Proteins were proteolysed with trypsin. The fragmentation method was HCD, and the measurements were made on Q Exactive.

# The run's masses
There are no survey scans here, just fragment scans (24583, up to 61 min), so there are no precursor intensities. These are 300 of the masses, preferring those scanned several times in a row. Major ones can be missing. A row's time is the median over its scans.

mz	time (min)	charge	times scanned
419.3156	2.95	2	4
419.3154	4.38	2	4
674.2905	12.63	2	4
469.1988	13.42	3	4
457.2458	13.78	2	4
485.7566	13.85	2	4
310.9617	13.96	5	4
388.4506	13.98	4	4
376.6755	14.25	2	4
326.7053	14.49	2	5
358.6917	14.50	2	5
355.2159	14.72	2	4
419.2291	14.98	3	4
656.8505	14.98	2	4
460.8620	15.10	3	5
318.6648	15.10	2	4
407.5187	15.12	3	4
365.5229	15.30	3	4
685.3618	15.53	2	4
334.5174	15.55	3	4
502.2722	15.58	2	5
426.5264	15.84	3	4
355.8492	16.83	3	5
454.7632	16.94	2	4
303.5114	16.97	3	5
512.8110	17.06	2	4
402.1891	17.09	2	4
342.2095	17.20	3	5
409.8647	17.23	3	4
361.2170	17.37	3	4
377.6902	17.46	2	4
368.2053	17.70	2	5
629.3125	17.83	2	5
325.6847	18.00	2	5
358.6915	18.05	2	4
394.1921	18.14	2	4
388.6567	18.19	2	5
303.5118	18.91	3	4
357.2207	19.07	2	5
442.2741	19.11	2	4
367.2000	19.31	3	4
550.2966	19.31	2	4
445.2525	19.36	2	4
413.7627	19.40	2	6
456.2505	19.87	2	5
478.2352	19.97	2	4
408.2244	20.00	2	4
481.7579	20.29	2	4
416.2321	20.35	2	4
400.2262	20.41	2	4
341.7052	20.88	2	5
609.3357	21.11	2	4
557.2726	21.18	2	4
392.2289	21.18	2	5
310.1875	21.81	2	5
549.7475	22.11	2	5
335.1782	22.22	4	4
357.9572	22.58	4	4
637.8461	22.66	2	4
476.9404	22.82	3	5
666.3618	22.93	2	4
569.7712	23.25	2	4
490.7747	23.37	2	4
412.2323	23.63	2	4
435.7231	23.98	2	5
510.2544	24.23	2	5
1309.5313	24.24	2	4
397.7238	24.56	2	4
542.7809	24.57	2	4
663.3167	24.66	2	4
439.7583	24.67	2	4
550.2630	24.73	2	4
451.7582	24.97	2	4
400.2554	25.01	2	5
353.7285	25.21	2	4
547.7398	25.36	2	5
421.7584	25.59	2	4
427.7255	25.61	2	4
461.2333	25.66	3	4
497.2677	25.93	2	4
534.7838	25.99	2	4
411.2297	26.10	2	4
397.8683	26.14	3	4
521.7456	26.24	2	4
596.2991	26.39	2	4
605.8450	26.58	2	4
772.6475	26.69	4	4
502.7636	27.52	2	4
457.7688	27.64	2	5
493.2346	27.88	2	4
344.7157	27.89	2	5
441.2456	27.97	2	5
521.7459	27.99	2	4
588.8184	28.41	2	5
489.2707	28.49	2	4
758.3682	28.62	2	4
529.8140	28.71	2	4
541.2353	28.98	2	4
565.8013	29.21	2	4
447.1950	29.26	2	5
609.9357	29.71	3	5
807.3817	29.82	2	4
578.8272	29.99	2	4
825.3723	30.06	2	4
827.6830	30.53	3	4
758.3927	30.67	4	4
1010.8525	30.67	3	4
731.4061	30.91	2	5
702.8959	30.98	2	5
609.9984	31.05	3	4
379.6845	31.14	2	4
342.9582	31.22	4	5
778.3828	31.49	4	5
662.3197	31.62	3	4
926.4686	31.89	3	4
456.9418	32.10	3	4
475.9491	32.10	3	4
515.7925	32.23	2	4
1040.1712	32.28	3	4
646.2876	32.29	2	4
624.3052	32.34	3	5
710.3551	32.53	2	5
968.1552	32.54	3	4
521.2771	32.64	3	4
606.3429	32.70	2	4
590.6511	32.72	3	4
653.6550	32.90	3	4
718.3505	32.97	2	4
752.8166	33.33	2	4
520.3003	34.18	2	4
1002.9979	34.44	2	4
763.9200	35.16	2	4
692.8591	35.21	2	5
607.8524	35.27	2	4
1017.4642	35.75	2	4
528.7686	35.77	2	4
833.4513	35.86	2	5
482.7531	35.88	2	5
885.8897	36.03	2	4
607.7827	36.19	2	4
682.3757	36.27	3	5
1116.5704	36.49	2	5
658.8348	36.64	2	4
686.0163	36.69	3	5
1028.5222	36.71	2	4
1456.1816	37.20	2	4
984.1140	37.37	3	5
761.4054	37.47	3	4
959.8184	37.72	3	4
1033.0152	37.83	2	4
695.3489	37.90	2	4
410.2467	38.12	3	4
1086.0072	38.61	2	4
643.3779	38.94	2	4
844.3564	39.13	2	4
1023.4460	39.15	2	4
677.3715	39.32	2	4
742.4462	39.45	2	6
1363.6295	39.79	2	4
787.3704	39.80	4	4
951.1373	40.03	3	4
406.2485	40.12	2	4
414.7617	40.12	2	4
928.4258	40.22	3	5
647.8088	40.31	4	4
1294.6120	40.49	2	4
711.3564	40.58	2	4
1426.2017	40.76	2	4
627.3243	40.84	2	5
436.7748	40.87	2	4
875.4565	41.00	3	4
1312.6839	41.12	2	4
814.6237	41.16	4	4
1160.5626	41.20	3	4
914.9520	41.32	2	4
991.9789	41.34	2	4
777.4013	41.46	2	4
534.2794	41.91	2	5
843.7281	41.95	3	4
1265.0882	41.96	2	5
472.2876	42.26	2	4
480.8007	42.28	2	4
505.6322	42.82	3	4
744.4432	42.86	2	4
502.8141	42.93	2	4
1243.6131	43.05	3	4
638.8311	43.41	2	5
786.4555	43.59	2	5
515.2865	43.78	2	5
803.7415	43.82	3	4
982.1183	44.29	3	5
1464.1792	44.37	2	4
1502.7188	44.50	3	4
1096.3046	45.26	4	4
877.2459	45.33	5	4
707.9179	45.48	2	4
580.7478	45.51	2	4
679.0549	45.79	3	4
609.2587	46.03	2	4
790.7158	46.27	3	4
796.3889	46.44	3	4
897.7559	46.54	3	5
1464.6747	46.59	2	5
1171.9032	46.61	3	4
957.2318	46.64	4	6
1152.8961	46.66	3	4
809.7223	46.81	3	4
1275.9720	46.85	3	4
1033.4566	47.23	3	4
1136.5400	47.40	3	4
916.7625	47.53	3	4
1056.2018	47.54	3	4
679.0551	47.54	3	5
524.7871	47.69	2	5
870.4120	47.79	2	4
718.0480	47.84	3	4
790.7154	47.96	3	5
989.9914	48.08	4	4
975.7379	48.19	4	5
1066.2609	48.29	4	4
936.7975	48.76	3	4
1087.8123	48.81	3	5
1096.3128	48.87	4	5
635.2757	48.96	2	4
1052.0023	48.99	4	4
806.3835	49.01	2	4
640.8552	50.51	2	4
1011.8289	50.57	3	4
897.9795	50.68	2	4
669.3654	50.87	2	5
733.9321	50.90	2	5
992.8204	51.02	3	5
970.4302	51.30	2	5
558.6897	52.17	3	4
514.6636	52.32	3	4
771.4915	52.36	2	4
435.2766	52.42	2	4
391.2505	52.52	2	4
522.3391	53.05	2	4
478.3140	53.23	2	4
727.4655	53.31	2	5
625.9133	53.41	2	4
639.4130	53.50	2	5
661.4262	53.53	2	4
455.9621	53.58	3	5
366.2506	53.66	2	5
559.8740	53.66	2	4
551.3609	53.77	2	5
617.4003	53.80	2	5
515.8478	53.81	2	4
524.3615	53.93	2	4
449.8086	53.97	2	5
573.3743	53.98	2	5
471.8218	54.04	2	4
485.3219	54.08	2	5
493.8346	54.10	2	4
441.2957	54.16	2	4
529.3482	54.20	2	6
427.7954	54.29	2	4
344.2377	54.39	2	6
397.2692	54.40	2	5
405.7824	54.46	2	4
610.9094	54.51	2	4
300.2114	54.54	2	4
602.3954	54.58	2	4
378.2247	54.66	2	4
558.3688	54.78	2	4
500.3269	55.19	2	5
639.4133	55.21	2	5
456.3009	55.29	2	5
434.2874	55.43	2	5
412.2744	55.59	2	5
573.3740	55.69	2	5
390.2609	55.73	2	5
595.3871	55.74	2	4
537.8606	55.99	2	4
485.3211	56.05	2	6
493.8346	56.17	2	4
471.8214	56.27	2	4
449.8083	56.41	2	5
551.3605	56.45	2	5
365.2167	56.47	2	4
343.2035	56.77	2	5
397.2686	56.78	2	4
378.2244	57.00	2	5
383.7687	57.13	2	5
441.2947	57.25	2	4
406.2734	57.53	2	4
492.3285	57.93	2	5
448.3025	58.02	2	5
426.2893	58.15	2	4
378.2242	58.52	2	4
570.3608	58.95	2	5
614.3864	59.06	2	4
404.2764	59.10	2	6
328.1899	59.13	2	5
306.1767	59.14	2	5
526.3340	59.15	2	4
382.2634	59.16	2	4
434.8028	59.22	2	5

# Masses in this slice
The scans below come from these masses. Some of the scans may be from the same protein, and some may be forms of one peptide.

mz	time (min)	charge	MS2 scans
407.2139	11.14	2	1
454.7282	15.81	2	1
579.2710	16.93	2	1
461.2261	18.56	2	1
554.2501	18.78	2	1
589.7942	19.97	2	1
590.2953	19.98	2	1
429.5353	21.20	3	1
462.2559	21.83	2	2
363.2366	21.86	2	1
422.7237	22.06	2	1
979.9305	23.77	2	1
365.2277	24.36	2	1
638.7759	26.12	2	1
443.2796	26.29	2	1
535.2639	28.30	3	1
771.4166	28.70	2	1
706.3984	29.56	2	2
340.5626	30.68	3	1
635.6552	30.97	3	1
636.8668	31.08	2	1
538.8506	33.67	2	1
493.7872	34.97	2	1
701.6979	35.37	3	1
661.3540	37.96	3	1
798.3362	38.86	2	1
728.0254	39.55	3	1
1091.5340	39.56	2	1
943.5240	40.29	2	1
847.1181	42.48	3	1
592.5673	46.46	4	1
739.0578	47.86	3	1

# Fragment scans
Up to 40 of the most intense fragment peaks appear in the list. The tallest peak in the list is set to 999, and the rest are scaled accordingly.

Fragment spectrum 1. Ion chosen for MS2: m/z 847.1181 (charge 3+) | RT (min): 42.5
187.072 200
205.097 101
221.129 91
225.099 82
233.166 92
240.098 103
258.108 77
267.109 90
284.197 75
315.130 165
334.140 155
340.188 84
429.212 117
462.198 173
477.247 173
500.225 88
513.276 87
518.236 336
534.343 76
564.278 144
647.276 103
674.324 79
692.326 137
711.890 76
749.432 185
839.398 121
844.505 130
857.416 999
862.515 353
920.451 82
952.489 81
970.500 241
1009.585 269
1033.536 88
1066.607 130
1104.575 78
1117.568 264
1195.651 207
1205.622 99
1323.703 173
Leading candidate: GILIHNTIFGEQVFLPLEHSQF
Match confidence: 99%
Alternative assignments: none in contention
Fragment annotation:
  187.07 internal-GE
  205.10 internal-FG
  225.10 internal-HS
  240.10 internal-EQ-H2O
  258.11 internal-EQ
  267.11 internal-EH
  284.20 b3
  315.13 internal-GEQ
  334.14 internal-FGE
  340.19 internal-PLE
  429.21 y7++
  462.20 internal-FGEQ
  477.25 internal-PLEH
  500.23 y4-H2O
  518.24 y4
  534.34 b5
  564.28 internal-PLEHS
  647.28 y5
  711.89 b13++
  749.43 b7
  839.40 y7-H2O
  844.51 b8-H2O
  857.42 y7
  862.52 b8
  952.49 y8-H2O
  970.50 y8
  1009.59 b9
  1066.61 b10
  1117.57 y9
  1195.65 b11
  1323.70 b12

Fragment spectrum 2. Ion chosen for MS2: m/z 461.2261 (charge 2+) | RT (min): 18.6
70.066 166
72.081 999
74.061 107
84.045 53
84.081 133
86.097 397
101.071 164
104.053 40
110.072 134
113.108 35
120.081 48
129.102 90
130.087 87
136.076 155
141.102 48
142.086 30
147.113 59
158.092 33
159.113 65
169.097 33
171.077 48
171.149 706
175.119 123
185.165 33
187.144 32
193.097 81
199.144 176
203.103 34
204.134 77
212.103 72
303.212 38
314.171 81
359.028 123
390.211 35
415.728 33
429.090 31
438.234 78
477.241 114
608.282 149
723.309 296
Leading candidate: VVDMSSGAR
Match confidence: 99%
Alternative assignments: none in contention
Fragment annotation:
  72.08 immonium V
  104.05 immonium M
  158.09 y1-NH3
  171.15 a2
  175.12 y1
  199.14 b2
  314.17 b3
  390.21 y4
  477.24 y5
  608.28 y6
  723.31 y7

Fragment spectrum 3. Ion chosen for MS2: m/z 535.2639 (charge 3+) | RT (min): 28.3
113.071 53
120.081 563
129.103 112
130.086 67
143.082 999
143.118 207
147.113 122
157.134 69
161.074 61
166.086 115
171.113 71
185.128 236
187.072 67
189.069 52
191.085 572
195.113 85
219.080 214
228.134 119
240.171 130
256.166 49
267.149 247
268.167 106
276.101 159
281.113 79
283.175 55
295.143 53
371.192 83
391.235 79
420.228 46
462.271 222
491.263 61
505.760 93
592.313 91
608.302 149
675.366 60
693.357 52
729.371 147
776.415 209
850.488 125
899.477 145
Leading candidate: SMGIGMQGLHTAC[Carbamidomethyl]LK
Match confidence: 99%
Alternative assignments: none in contention
Fragment annotation:
  129.10 y1-H2O
  130.09 y1-NH3
  147.11 y1
  191.09 a2
  219.08 b2
  228.13 internal-GIG
  276.10 b3
  420.23 y3
  491.26 y4
  505.76 y9-NH3++
  592.31 y5
  608.30 y11++
  693.36 y13++
  729.37 y6
  899.48 y8

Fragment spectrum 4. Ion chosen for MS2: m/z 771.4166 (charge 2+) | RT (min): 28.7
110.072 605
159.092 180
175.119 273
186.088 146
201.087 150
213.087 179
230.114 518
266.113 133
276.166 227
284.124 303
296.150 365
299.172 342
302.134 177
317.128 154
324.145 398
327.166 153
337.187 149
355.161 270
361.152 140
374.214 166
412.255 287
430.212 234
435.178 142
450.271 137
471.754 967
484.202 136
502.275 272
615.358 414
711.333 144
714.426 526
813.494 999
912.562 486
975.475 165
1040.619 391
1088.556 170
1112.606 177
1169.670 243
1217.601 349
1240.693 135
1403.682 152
Leading candidate: ETAAEQVVVLQAQR
Match confidence: 99%
Alternative assignments: none in contention
Fragment annotation:
  175.12 y1
  201.09 internal-AE
  213.09 b2-H2O
  284.12 b3-H2O
  302.13 b3
  355.16 b4-H2O
  374.21 y3
  412.26 internal-VLQA
  484.20 b5-H2O
  502.28 y4
  615.36 y5
  711.33 b7-H2O
  714.43 y6
  813.49 y7
  912.56 y8
  1040.62 y9
  1169.67 y10
  1240.69 y11

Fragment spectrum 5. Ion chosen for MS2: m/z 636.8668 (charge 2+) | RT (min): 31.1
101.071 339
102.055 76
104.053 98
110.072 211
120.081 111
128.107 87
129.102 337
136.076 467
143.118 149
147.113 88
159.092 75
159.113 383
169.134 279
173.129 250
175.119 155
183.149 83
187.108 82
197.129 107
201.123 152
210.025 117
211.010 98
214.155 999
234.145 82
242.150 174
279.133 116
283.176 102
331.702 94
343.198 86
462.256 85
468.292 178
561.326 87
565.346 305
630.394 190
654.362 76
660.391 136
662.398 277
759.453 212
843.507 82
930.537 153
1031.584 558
Leading candidate: [Carbamidomethyl]-AITSNVSAILAR
Match confidence: 35%
Alternative assignments: none in contention
Fragment annotation:
  101.07 a1
  175.12 y1
  214.16 a2
  242.15 b2
  343.20 b3
  630.39 y6
  843.51 y8
  930.54 y9
  1031.58 y10

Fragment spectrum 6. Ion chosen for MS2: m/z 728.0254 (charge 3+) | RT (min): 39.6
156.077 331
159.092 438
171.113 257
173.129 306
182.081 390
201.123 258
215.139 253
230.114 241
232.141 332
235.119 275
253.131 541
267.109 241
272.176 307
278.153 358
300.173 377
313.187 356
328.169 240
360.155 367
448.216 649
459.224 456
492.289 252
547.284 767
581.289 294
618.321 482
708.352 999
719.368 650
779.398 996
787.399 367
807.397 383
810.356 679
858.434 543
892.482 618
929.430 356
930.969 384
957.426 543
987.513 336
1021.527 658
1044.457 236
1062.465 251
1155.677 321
Leading candidate: IWTTTSDGEAVELASETLMK
Match confidence: 90%
Alternative assignments: none in contention
Fragment annotation:
  159.09 immonium W
  272.18 a2
  278.15 y2
  300.17 b2
  492.29 y4
  708.35 y6
  779.40 y7
  892.48 y8
  1021.53 y9
  1044.46 b10-H2O
  1062.47 b10

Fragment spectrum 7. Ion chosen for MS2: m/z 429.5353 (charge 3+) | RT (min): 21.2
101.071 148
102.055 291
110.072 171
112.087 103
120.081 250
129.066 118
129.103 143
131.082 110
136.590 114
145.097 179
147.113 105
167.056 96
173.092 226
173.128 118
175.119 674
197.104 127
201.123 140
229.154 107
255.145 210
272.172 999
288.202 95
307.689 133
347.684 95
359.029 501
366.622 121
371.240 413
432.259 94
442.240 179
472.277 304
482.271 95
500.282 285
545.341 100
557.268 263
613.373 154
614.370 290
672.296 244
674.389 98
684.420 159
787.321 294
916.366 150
Leading candidate: GRLDDDDEVPR
Match confidence: 99%
Alternative assignments: none in contention
Fragment annotation:
  102.06 immonium E
  112.09 immonium R-NH3
  136.59 y2++
  175.12 y1
  197.10 b2-NH3
  255.15 y2-NH3
  272.17 y2
  371.24 y3
  442.24 b4
  482.27 y4-H2O
  500.28 y4
  557.27 b5
  672.30 b6
  787.32 b7
  916.37 b8

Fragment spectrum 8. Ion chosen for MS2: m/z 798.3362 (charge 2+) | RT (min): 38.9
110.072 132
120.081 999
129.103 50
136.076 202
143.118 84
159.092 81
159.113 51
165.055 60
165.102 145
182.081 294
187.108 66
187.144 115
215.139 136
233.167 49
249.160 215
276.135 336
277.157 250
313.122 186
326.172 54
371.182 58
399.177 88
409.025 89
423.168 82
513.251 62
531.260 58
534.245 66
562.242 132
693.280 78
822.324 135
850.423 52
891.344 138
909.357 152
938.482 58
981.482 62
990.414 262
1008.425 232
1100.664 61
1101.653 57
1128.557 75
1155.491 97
Leading candidate: FGGHYMESVFQMY
Match confidence: 99%
Alternative assignments: none in contention
Fragment annotation:
  110.07 immonium H
  120.08 immonium F
  136.08 immonium Y
  159.11 internal-SV-CO
  182.08 y1
  187.11 internal-SV
  276.14 internal-FQ
  313.12 y2
  371.18 a4
  399.18 b4
  423.17 y3-H2O
  534.25 a5
  562.24 b5
  693.28 b6
  822.32 b7
  891.34 b8-H2O
  909.36 b8
  990.41 b9-H2O
  1008.43 b9
  1155.49 b10

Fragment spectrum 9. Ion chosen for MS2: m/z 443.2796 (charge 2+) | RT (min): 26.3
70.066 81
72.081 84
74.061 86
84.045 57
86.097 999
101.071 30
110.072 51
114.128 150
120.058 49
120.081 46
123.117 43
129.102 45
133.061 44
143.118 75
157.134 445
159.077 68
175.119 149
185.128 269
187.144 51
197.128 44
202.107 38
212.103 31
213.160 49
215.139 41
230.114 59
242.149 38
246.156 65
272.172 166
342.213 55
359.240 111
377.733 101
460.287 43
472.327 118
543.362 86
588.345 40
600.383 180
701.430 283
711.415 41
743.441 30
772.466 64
Leading candidate: LATGALLAR
Match confidence: 99%
Alternative assignments: none in contention
Fragment annotation:
  74.06 immonium T
  86.10 immonium L/I
  157.13 a2
  159.08 internal-TG
  175.12 y1
  185.13 b2
  212.10 internal-ATG-H2O
  230.11 internal-ATG
  242.15 internal-GAL
  246.16 y2
  342.21 y3-NH3
  359.24 y3
  377.73 y8-H2O++
  472.33 y4
  543.36 y5
  600.38 y6
  701.43 y7
  772.47 y8

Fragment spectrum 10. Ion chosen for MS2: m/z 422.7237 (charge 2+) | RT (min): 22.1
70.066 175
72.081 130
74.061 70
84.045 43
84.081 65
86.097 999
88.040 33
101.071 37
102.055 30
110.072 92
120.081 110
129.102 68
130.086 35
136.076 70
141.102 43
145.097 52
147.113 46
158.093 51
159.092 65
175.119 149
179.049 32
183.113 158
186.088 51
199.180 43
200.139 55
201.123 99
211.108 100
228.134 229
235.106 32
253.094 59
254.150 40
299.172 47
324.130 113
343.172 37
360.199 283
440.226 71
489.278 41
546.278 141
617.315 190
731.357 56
Leading candidate: LNAWGQR
Match confidence: 99%
Alternative assignments: none in contention
Fragment annotation:
  84.05 immonium Q-NH3
  86.10 immonium L/I
  101.07 immonium Q
  158.09 y1-NH3
  159.09 immonium W
  175.12 y1
  186.09 internal-NA
  200.14 a2
  211.11 b2-NH3
  228.13 b2
  299.17 b3
  343.17 y3-NH3
  360.20 y3
  546.28 y4
  617.32 y5
  731.36 y6

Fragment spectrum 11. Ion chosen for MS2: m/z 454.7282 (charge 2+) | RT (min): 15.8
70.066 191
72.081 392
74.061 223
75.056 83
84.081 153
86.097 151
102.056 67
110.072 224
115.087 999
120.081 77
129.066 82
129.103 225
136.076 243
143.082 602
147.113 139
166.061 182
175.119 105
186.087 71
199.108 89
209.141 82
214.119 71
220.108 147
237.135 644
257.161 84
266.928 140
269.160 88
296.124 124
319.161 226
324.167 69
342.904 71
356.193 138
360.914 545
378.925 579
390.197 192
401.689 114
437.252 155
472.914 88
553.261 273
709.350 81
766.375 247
Leading candidate: AAGGVYAGDK
Match confidence: 99%
Alternative assignments: none in contention
Fragment annotation:
  72.08 immonium V
  84.08 immonium K-NH3
  115.09 a2
  129.07 internal-AG
  129.10 y1-H2O
  136.08 immonium Y
  143.08 b2
  147.11 y1
  186.09 internal-AGG
  214.12 internal-GGV
  319.16 y3
  356.19 b5
  390.20 y4
  553.26 y5
  709.35 y7
  766.38 y8

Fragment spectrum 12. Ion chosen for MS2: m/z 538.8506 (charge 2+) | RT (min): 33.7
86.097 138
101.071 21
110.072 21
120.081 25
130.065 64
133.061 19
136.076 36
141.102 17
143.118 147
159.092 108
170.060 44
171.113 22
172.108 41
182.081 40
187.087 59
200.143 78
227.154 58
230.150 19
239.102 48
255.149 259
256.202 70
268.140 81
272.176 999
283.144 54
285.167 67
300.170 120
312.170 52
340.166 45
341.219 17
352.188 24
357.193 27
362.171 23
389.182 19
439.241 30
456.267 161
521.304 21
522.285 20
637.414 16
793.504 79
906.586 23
Leading candidate: [Carbamidomethyl]-ILGVLVHLR
Match confidence: 55%
Alternative assignments: none in contention
Fragment annotation:
  86.10 immonium L/I
  110.07 immonium H
  143.12 a1
  171.11 b1
  256.20 a2
  341.22 b3
  637.41 y5
  793.50 y7
  906.59 y8

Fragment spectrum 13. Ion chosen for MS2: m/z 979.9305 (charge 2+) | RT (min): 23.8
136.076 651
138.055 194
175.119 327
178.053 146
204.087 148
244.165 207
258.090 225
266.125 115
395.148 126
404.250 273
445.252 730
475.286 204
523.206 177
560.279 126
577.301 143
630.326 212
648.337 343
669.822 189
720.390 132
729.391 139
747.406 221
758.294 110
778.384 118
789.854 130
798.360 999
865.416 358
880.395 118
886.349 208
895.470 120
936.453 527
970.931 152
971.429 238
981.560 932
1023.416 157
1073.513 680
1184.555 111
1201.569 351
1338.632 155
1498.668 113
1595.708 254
Leading candidate: [Acetyl]-ASYPC[Carbamidomethyl]HQHASAFDQAAR
Match confidence: 99%
Alternative assignments: none in contention
Fragment annotation:
  136.08 immonium Y
  175.12 y1
  258.09 internal-PC[Carbamidomethyl]
  266.13 internal-HQ
  395.15 internal-PC[Carbamidomethyl]H
  445.25 y4
  523.21 internal-PC[Carbamidomethyl]HQ
  560.28 y5
  669.82 y12++
  758.29 b6
  778.38 y7
  789.85 y14-NH3++
  798.36 y14++
  865.42 y8
  886.35 b7
  936.45 y9
  970.93 prec-H2O++
  971.43 prec-H2O++ 13C
  1023.42 b8
  1073.51 y10
  1184.56 y11-NH3
  1201.57 y11
  1338.63 y12
  1498.67 y13
  1595.71 y14

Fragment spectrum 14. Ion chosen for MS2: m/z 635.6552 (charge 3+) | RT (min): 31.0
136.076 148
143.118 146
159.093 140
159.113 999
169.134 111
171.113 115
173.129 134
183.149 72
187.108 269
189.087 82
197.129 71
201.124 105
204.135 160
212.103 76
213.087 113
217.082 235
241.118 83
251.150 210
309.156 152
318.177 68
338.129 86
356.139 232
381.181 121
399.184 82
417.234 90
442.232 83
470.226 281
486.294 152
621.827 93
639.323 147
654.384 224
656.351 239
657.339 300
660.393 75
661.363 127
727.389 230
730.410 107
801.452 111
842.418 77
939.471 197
Leading candidate: LHFSTAPPNPDAPWTPR selected as M+1
Match confidence: 90%
Alternative assignments: none in contention
Fragment annotation:
  159.09 immonium W
  251.15 b2
  309.16 internal-PPN
  381.18 internal-PDAP
  639.32 b6-H2O
  656.35 y5
  657.34 b6
  727.39 y6
  842.42 y7
  939.47 y8

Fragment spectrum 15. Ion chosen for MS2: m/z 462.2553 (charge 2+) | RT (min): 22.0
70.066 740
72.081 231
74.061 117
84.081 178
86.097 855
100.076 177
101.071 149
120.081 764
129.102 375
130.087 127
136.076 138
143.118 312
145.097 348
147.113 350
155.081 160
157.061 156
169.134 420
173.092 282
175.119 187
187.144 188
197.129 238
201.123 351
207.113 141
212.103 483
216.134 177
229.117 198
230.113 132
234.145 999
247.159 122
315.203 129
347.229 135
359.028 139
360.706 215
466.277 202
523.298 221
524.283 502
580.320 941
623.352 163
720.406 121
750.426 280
Leading candidate: ATGLGGPPRP selected as M+1
Match confidence: 90%
Alternative assignments: none in contention
Fragment annotation:
  70.07 immonium P
  74.06 immonium T
  86.10 immonium L/I
  145.10 a2
  155.08 b2-H2O
  173.09 b2
  212.10 b3-H2O
  230.11 b3
  466.28 y4
  523.30 y5
  580.32 y6
  750.43 y8

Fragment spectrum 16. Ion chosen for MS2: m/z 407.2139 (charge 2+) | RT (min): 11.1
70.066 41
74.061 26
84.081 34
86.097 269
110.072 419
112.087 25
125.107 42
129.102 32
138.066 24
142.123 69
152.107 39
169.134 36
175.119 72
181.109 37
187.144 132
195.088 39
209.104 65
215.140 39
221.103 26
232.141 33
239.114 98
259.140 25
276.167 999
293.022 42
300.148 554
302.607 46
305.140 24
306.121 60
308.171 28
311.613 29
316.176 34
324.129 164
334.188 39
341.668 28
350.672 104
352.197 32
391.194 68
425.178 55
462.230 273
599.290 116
Leading candidate: LTHADTR
Match confidence: 99%
Alternative assignments: none in contention
Fragment annotation:
  74.06 immonium T
  86.10 immonium L/I
  110.07 immonium H
  112.09 immonium R-NH3
  175.12 y1
  181.11 internal-HA-CO
  187.14 a2
  209.10 internal-HA
  215.14 b2
  221.10 internal-TH-H2O
  239.11 internal-TH
  259.14 y2-NH3
  276.17 y2
  300.15 y5++
  324.13 internal-HAD
  334.19 b3-H2O
  341.67 y6-H2O++
  350.67 y6++
  352.20 b3
  391.19 y3
  425.18 internal-THAD
  462.23 y4
  599.29 y5

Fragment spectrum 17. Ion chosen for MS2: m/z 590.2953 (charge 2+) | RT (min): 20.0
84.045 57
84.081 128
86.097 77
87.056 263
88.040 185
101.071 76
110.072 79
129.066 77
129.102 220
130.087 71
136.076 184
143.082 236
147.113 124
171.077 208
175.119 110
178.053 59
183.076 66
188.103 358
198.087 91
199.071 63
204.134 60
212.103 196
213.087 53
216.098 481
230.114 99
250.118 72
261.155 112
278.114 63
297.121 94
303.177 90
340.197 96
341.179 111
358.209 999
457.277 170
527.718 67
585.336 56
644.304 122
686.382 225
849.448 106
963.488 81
Leading candidate: NTNYTQVPNK selected as M+1
Match confidence: 99%
Alternative assignments: none in contention
Fragment annotation:
  84.05 immonium Q-NH3
  84.08 immonium K-NH3
  87.06 a1
  101.07 immonium Q
  129.10 y1-H2O
  130.09 y1-NH3
  136.08 immonium Y
  147.11 y1
  188.10 a2
  198.09 b2-H2O
  199.07 b2-NH3
  212.10 internal-PN
  216.10 b2
  230.11 internal-TQ
  250.12 internal-NY-CO
  261.16 y2
  278.11 internal-NY
  340.20 y3-H2O
  341.18 y3-NH3
  358.21 y3
  457.28 y4
  585.34 y5
  686.38 y6
  849.45 y7
  963.49 y8

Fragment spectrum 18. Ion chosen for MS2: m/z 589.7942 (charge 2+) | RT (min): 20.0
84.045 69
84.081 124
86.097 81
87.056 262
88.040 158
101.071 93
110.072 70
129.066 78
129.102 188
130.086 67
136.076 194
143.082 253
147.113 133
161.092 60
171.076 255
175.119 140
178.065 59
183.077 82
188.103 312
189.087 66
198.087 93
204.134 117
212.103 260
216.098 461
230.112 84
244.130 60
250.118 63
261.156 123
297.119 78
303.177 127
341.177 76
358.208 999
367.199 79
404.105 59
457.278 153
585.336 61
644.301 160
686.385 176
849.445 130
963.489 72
Leading candidate: NTNYTQVPNK
Match confidence: 99%
Alternative assignments: none in contention
Fragment annotation:
  84.05 immonium Q-NH3
  84.08 immonium K-NH3
  87.06 a1
  101.07 immonium Q
  129.10 y1-H2O
  130.09 y1-NH3
  136.08 immonium Y
  147.11 y1
  188.10 a2
  198.09 b2-H2O
  212.10 internal-PN
  216.10 b2
  230.11 internal-TQ
  244.13 y2-NH3
  261.16 y2
  358.21 y3
  457.28 y4
  585.34 y5
  686.39 y6
  849.45 y7
  963.49 y8

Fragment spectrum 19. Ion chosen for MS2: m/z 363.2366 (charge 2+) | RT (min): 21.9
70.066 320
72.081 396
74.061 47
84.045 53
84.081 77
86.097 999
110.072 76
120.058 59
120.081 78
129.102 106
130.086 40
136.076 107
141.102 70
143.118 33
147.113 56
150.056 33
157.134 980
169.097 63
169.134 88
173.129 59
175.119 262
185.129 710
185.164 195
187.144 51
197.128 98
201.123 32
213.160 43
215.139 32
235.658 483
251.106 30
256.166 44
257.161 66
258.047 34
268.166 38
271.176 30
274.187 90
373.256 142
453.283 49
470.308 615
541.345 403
Leading candidate: ALAPVVR
Match confidence: 98%
Alternative assignments: none in contention
Fragment annotation:
  70.07 immonium P
  72.08 immonium V
  86.10 immonium L/I
  141.10 internal-AP-CO
  157.13 a2
  169.10 internal-AP
  169.13 internal-PV-CO
  175.12 y1
  185.13 b2
  197.13 internal-PV
  235.66 y4++
  256.17 b3
  257.16 y2-NH3
  268.17 internal-APV
  271.18 y5++
  274.19 y2
  373.26 y3
  453.28 y4-NH3
  470.31 y4
  541.35 y5

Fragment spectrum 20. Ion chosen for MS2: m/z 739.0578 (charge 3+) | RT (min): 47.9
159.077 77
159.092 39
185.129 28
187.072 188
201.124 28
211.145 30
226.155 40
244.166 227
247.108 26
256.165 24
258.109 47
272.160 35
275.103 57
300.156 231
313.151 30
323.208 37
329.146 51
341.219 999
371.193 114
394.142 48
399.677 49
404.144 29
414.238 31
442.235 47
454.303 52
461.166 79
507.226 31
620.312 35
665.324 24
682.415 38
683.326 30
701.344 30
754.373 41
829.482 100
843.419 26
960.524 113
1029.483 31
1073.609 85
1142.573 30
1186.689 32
Leading candidate: DALAAGTTAEQLLMFDLLPPK
Match confidence: 99%
Alternative assignments: none in contention
Fragment annotation:
  159.08 a2
  185.13 internal-AL
  187.07 b2
  211.15 internal-LP
  226.16 y2-H2O
  244.17 y2
  256.17 internal-ALA
  258.11 internal-EQ
  272.16 a3
  300.16 b3
  323.21 y3-H2O
  329.15 internal-AEQ
  341.22 y3
  371.19 b4
  394.14 internal-MFD
  454.30 y4
  507.23 internal-LMFD
  682.42 y6
  701.34 b8
  754.37 b9-H2O
  829.48 y7
  960.52 y8
  1029.48 b11
  1073.61 y9
  1142.57 b12
  1186.69 y10

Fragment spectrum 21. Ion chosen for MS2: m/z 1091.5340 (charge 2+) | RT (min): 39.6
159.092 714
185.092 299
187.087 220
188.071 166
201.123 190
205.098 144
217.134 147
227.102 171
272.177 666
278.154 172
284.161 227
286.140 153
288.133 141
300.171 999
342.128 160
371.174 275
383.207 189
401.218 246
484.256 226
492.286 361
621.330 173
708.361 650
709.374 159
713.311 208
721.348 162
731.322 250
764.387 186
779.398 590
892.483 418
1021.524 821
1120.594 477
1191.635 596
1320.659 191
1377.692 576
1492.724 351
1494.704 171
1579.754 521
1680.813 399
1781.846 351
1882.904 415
Same neutral mass as scan 6, in a different charge state and at about the same time. Shared peaks include scan 6's b2, y2, y4, y6, y7, y8 and y9.
Leading candidate: IWTTTSDGEAVELASETLMK
Match confidence: 99%
Alternative assignments: none in contention
Fragment annotation:
  159.09 immonium W
  272.18 a2
  278.15 y2
  288.13 internal-WT
  300.17 b2
  383.21 b3-H2O
  401.22 b3
  484.26 b4-H2O
  492.29 y4
  621.33 y5
  708.36 y6
  779.40 y7
  892.48 y8
  1021.52 y9
  1120.59 y10
  1191.64 y11
  1377.69 y13
  1492.72 y14
  1579.75 y15
  1680.81 y16
  1781.85 y17
  1882.90 y18

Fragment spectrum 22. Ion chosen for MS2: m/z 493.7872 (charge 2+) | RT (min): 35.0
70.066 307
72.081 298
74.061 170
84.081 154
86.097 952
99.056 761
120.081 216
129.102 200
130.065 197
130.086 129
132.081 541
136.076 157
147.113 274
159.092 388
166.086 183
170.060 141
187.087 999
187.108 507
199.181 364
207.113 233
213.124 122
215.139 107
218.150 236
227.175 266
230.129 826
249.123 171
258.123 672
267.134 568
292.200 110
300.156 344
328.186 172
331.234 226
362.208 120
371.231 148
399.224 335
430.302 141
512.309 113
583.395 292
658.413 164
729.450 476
Leading candidate: AWALDVLAK
Match confidence: 99%
Alternative assignments: none in contention
Fragment annotation:
  72.08 immonium V
  84.08 immonium K-NH3
  86.10 immonium L/I
  129.10 y1-H2O
  130.09 y1-NH3
  147.11 y1
  159.09 immonium W
  218.15 y2
  230.13 a2
  258.12 b2
  300.16 internal-ALD
  328.19 internal-LDV
  331.23 y3
  399.22 internal-ALDV
  430.30 y4
  658.41 y6
  729.45 y7

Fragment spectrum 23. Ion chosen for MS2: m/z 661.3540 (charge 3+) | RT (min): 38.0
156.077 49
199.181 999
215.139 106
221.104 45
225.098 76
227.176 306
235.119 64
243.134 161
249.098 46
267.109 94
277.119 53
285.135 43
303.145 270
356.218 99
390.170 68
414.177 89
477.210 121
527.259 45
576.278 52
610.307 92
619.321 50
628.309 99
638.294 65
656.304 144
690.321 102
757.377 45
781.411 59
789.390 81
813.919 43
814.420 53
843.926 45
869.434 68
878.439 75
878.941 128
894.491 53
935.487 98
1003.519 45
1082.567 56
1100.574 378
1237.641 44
Leading candidate: IIELFEHPTIVNVSSHF
Match confidence: 99%
Alternative assignments: none in contention
Fragment annotation:
  199.18 a2
  215.14 internal-TI
  225.10 internal-SH
  227.18 b2
  235.12 internal-HP
  243.13 internal-IE
  249.10 internal-EH-H2O
  267.11 internal-EH
  277.12 internal-FE
  285.14 y2-H2O
  303.15 y2
  356.22 b3
  414.18 internal-FEH
  477.21 y4
  527.26 internal-LFEH
  576.28 y5
  619.32 y11++
  690.32 y6
  757.38 y13++
  789.39 y7
  813.92 y14++
  814.42 y14++ 13C
  869.43 y15-H2O++
  878.44 y15++
  878.94 y15++ 13C
  1003.52 y9
  1082.57 y10-H2O
  1100.57 y10
  1237.64 y11

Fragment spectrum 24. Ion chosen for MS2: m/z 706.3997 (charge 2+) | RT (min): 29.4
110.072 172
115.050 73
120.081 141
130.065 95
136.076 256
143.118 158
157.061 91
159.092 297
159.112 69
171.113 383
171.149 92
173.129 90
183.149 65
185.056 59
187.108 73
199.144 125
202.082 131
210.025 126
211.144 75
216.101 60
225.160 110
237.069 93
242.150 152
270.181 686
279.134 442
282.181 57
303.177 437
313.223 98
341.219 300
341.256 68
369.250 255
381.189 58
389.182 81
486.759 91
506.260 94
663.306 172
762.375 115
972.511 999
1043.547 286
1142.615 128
Leading candidate: AVVVAPLVSSADQR
Match confidence: 99%
Alternative assignments: none in contention
Fragment annotation:
  143.12 a2
  159.11 internal-VS-CO
  171.11 b2
  171.15 internal-VV-CO
  183.15 internal-PL-CO
  187.11 internal-VS
  199.14 internal-VV
  211.14 internal-PL
  270.18 b3
  282.18 internal-APL
  303.18 y2
  341.26 a4
  369.25 b4
  486.76 y9++
  663.31 y6
  762.38 y7
  972.51 y9
  1043.55 y10
  1142.62 y11

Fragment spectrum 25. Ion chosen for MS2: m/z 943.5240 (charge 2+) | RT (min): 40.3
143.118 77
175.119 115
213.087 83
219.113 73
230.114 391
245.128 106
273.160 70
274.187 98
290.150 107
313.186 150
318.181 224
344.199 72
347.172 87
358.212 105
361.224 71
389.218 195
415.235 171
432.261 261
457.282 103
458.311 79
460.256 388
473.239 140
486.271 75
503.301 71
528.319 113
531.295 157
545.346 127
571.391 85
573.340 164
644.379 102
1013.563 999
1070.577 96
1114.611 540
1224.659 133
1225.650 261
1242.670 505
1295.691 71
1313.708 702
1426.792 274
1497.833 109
Leading candidate: GLFAALAQTPSEEIAIVR
Match confidence: 99%
Alternative assignments: none in contention
Fragment annotation:
  143.12 a2
  175.12 y1
  219.11 internal-FA
  230.11 internal-QT
  274.19 y2
  290.15 internal-FAA
  313.19 internal-LAQ
  318.18 b3
  361.22 a4
  389.22 b4
  432.26 a5
  458.31 y4
  460.26 b5
  545.35 a6
  571.39 y5
  573.34 b6
  644.38 b7
  1013.56 y9
  1114.61 y10
  1224.66 y11-H2O
  1225.65 y11-NH3
  1242.67 y11
  1295.69 y12-H2O
  1313.71 y12
  1426.79 y13
  1497.83 y14

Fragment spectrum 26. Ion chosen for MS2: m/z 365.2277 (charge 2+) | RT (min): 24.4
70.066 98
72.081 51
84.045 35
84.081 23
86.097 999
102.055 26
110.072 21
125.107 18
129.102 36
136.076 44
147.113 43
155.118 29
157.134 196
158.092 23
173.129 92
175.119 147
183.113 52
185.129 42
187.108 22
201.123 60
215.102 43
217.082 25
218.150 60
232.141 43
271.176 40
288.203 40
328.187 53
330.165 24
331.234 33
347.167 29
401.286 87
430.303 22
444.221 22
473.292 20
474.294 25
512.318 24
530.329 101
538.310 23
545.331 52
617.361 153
Compared with scan 22, the neutral mass is about 257.12 Da lighter. Shared peaks include scan 22's y1, y2, y3 and y4.
Leading candidate: ALDVLAK
Match confidence: 85%
Alternative assignments: none in contention
Fragment annotation:
  72.08 immonium V
  84.08 immonium K-NH3
  86.10 immonium L/I
  129.10 y1-H2O
  147.11 y1
  157.13 a2
  185.13 b2
  187.11 internal-DV-CO
  201.12 y2-NH3
  215.10 internal-DV
  218.15 y2
  328.19 internal-LDV
  331.23 y3
  430.30 y4
  545.33 y5

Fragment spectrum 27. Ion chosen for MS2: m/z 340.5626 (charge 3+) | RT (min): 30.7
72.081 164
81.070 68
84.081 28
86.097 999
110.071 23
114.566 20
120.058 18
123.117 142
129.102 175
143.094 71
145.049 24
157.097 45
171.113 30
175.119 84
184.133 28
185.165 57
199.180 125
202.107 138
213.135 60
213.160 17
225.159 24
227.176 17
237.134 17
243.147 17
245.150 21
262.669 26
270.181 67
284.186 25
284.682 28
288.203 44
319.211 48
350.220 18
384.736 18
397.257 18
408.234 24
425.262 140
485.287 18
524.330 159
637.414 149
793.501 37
Leading candidate: ILGVLVHLR
Match confidence: 99%
Alternative assignments: none in contention
Fragment annotation:
  72.08 immonium V
  86.10 immonium L/I
  110.07 immonium H
  129.10 internal-GV-CO
  157.10 internal-GV
  171.11 internal-LG
  175.12 y1
  185.17 internal-VL-CO
  199.18 a2
  213.14 y3++
  213.16 internal-VL
  227.18 b2
  237.13 internal-VH
  262.67 y4++
  270.18 internal-LGV
  288.20 y2
  319.21 y5++
  350.22 internal-LVH
  397.26 y7++
  408.23 y3-NH3
  425.26 y3
  524.33 y4
  637.41 y5
  793.50 y7

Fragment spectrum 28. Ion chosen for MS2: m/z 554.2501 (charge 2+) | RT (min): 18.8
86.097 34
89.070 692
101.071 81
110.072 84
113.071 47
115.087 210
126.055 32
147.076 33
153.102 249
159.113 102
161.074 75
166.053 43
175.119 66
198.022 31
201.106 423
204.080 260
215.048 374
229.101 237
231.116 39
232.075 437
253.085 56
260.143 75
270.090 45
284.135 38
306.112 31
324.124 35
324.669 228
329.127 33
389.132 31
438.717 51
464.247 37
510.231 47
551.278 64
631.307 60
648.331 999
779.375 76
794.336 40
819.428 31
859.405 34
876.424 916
Leading candidate: AC[Carbamidomethyl]PMPSSTTR
Match confidence: 99%
Alternative assignments: none in contention
Fragment annotation:
  175.12 y1
  201.11 internal-PM-CO
  204.08 a2
  229.10 internal-PM
  232.08 b2
  324.67 y6++
  329.13 b3
  389.13 internal-C[Carbamidomethyl]PM
  438.72 y8++
  464.25 y4
  551.28 y5
  631.31 y6-NH3
  648.33 y6
  779.38 y7
  859.41 y8-NH3
  876.42 y8

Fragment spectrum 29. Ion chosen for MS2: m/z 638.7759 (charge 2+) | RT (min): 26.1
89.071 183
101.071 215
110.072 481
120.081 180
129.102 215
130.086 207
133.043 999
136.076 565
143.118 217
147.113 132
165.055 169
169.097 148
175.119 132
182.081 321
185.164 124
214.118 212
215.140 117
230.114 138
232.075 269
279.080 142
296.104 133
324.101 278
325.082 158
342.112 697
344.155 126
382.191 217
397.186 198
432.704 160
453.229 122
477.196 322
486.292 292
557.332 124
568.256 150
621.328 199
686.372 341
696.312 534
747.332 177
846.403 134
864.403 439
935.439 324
Leading candidate: MLHADAGPAAC[Carbamidomethyl]Y
Match confidence: 99%
Alternative assignments: none in contention
Fragment annotation:
  110.07 immonium H
  133.04 immonium C(cam)
  136.08 immonium Y
  169.10 internal-PA
  182.08 y1
  232.08 internal-AC[Carbamidomethyl]
  324.10 y2-H2O
  342.11 y2
  382.19 b3
  397.19 b8++
  432.70 b9++
  453.23 b4
  568.26 b5
  696.31 b7
  864.40 b9
  935.44 b10

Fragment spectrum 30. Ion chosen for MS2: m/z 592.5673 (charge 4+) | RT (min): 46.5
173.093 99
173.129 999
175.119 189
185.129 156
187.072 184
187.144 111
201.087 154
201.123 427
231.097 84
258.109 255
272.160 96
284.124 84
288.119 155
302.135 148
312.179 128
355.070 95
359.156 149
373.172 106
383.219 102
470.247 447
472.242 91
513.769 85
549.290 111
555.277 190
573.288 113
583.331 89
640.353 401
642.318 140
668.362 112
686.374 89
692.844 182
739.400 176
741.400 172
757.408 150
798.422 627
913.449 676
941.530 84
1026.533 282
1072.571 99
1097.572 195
Leading candidate: SLATEAIALLTGEALDGTGISAHR
Match confidence: 99%
Alternative assignments: none in contention
Fragment annotation:
  173.09 internal-AT
  173.13 a2
  175.12 y1
  185.13 internal-LA
  187.07 internal-GE
  201.09 internal-EA
  201.12 b2
  231.10 internal-TE
  258.11 internal-GEA
  272.16 b3
  284.12 internal-ATE-H2O
  288.12 internal-TGE
  302.14 internal-ATE
  312.18 y2
  359.16 internal-TGEA
  373.17 internal-ATEA
  383.22 y3
  470.25 y4
  513.77 y10++
  549.29 y11++
  555.28 b6-H2O
  573.29 b6
  583.33 y5
  640.35 y6
  642.32 y13++
  668.36 b7-H2O
  686.37 b7
  692.84 y14++
  739.40 b8-H2O
  741.40 y7
  757.41 b8
  798.42 y8
  913.45 y9
  1026.53 y10
  1097.57 y11

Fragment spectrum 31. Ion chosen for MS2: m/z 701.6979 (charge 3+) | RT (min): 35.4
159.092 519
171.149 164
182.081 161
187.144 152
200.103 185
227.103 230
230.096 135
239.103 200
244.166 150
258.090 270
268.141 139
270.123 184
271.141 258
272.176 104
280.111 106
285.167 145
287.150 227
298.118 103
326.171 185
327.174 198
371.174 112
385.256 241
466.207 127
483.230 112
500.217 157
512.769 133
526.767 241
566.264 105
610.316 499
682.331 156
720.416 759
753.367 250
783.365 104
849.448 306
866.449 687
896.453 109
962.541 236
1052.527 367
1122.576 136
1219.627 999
Leading candidate: QWSVAQALPC[Carbamidomethyl]LEPTHPLR
Match confidence: 90%
Alternative assignments: none in contention
Fragment annotation:
  159.09 immonium W
  200.10 internal-AQ
  227.10 internal-EP
  230.10 internal-PC[Carbamidomethyl]-CO
  258.09 internal-PC[Carbamidomethyl]
  271.14 internal-AQA
  287.15 a2
  298.12 b2-NH3
  371.17 internal-LPC[Carbamidomethyl]
  385.26 y3
  483.23 b4-H2O
  500.22 internal-PC[Carbamidomethyl]LE
  610.32 y10++
  682.33 b6-H2O
  720.42 y6
  753.37 b7-H2O
  866.45 b8-H2O
  962.54 y8
  1122.58 y9
  1219.63 y10

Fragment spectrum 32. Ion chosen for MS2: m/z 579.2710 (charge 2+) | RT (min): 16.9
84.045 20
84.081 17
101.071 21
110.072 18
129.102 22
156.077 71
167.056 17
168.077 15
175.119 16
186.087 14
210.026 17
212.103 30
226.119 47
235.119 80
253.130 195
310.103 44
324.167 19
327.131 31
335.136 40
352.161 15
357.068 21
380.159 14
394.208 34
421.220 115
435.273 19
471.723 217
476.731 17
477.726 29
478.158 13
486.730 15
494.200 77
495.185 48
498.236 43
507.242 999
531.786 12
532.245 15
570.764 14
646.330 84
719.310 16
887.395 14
Leading candidate: QGPNDPQPAPH
Match confidence: 99%
Alternative assignments: none in contention
Fragment annotation:
  84.05 immonium Q-NH3
  101.07 a1
  110.07 immonium H
  156.08 y1
  168.08 b2-H2O
  186.09 b2
  235.12 y2-H2O
  253.13 y2
  324.17 y3
  327.13 internal-PND
  380.16 b4-NH3
  394.21 internal-PQPA
  421.22 y4
  477.73 y9-H2O++
  486.73 y9++
  494.20 b5-H2O
  495.19 b5-NH3
  646.33 y6
  719.31 b7-H2O
  887.40 b9-H2O

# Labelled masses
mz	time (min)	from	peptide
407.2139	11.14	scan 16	LTHADTR
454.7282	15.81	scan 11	AAGGVYAGDK
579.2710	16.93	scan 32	QGPNDPQPAPH
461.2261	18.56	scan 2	VVDMSSGAR
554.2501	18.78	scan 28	AC[Carbamidomethyl]PMPSSTTR
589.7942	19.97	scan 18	NTNYTQVPNK
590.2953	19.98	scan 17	NTNYTQVPNK selected as M+1
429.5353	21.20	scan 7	GRLDDDDEVPR
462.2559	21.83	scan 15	ATGLGGPPRP selected as M+1
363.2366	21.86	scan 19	ALAPVVR
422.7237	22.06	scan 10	LNAWGQR
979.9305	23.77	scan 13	[Acetyl]-ASYPC[Carbamidomethyl]HQHASAFDQAAR
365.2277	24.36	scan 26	ALDVLAK
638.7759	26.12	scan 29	MLHADAGPAAC[Carbamidomethyl]Y
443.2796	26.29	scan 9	LATGALLAR
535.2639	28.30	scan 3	SMGIGMQGLHTAC[Carbamidomethyl]LK
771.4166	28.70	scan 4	ETAAEQVVVLQAQR
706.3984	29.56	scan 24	AVVVAPLVSSADQR
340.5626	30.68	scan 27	ILGVLVHLR
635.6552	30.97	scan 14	LHFSTAPPNPDAPWTPR selected as M+1
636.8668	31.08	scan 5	[Carbamidomethyl]-AITSNVSAILAR (only a guess)
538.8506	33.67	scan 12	[Carbamidomethyl]-ILGVLVHLR (uncertain)
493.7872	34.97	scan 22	AWALDVLAK
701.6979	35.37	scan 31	QWSVAQALPC[Carbamidomethyl]LEPTHPLR
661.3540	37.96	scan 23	IIELFEHPTIVNVSSHF
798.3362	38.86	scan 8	FGGHYMESVFQMY
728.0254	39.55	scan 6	IWTTTSDGEAVELASETLMK
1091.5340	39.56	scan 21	IWTTTSDGEAVELASETLMK
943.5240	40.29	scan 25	GLFAALAQTPSEEIAIVR
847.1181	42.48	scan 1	GILIHNTIFGEQVFLPLEHSQF
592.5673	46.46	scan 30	SLATEAIALLTGEALDGTGISAHR
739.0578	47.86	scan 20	DALAAGTTAEQLLMFDLLPPK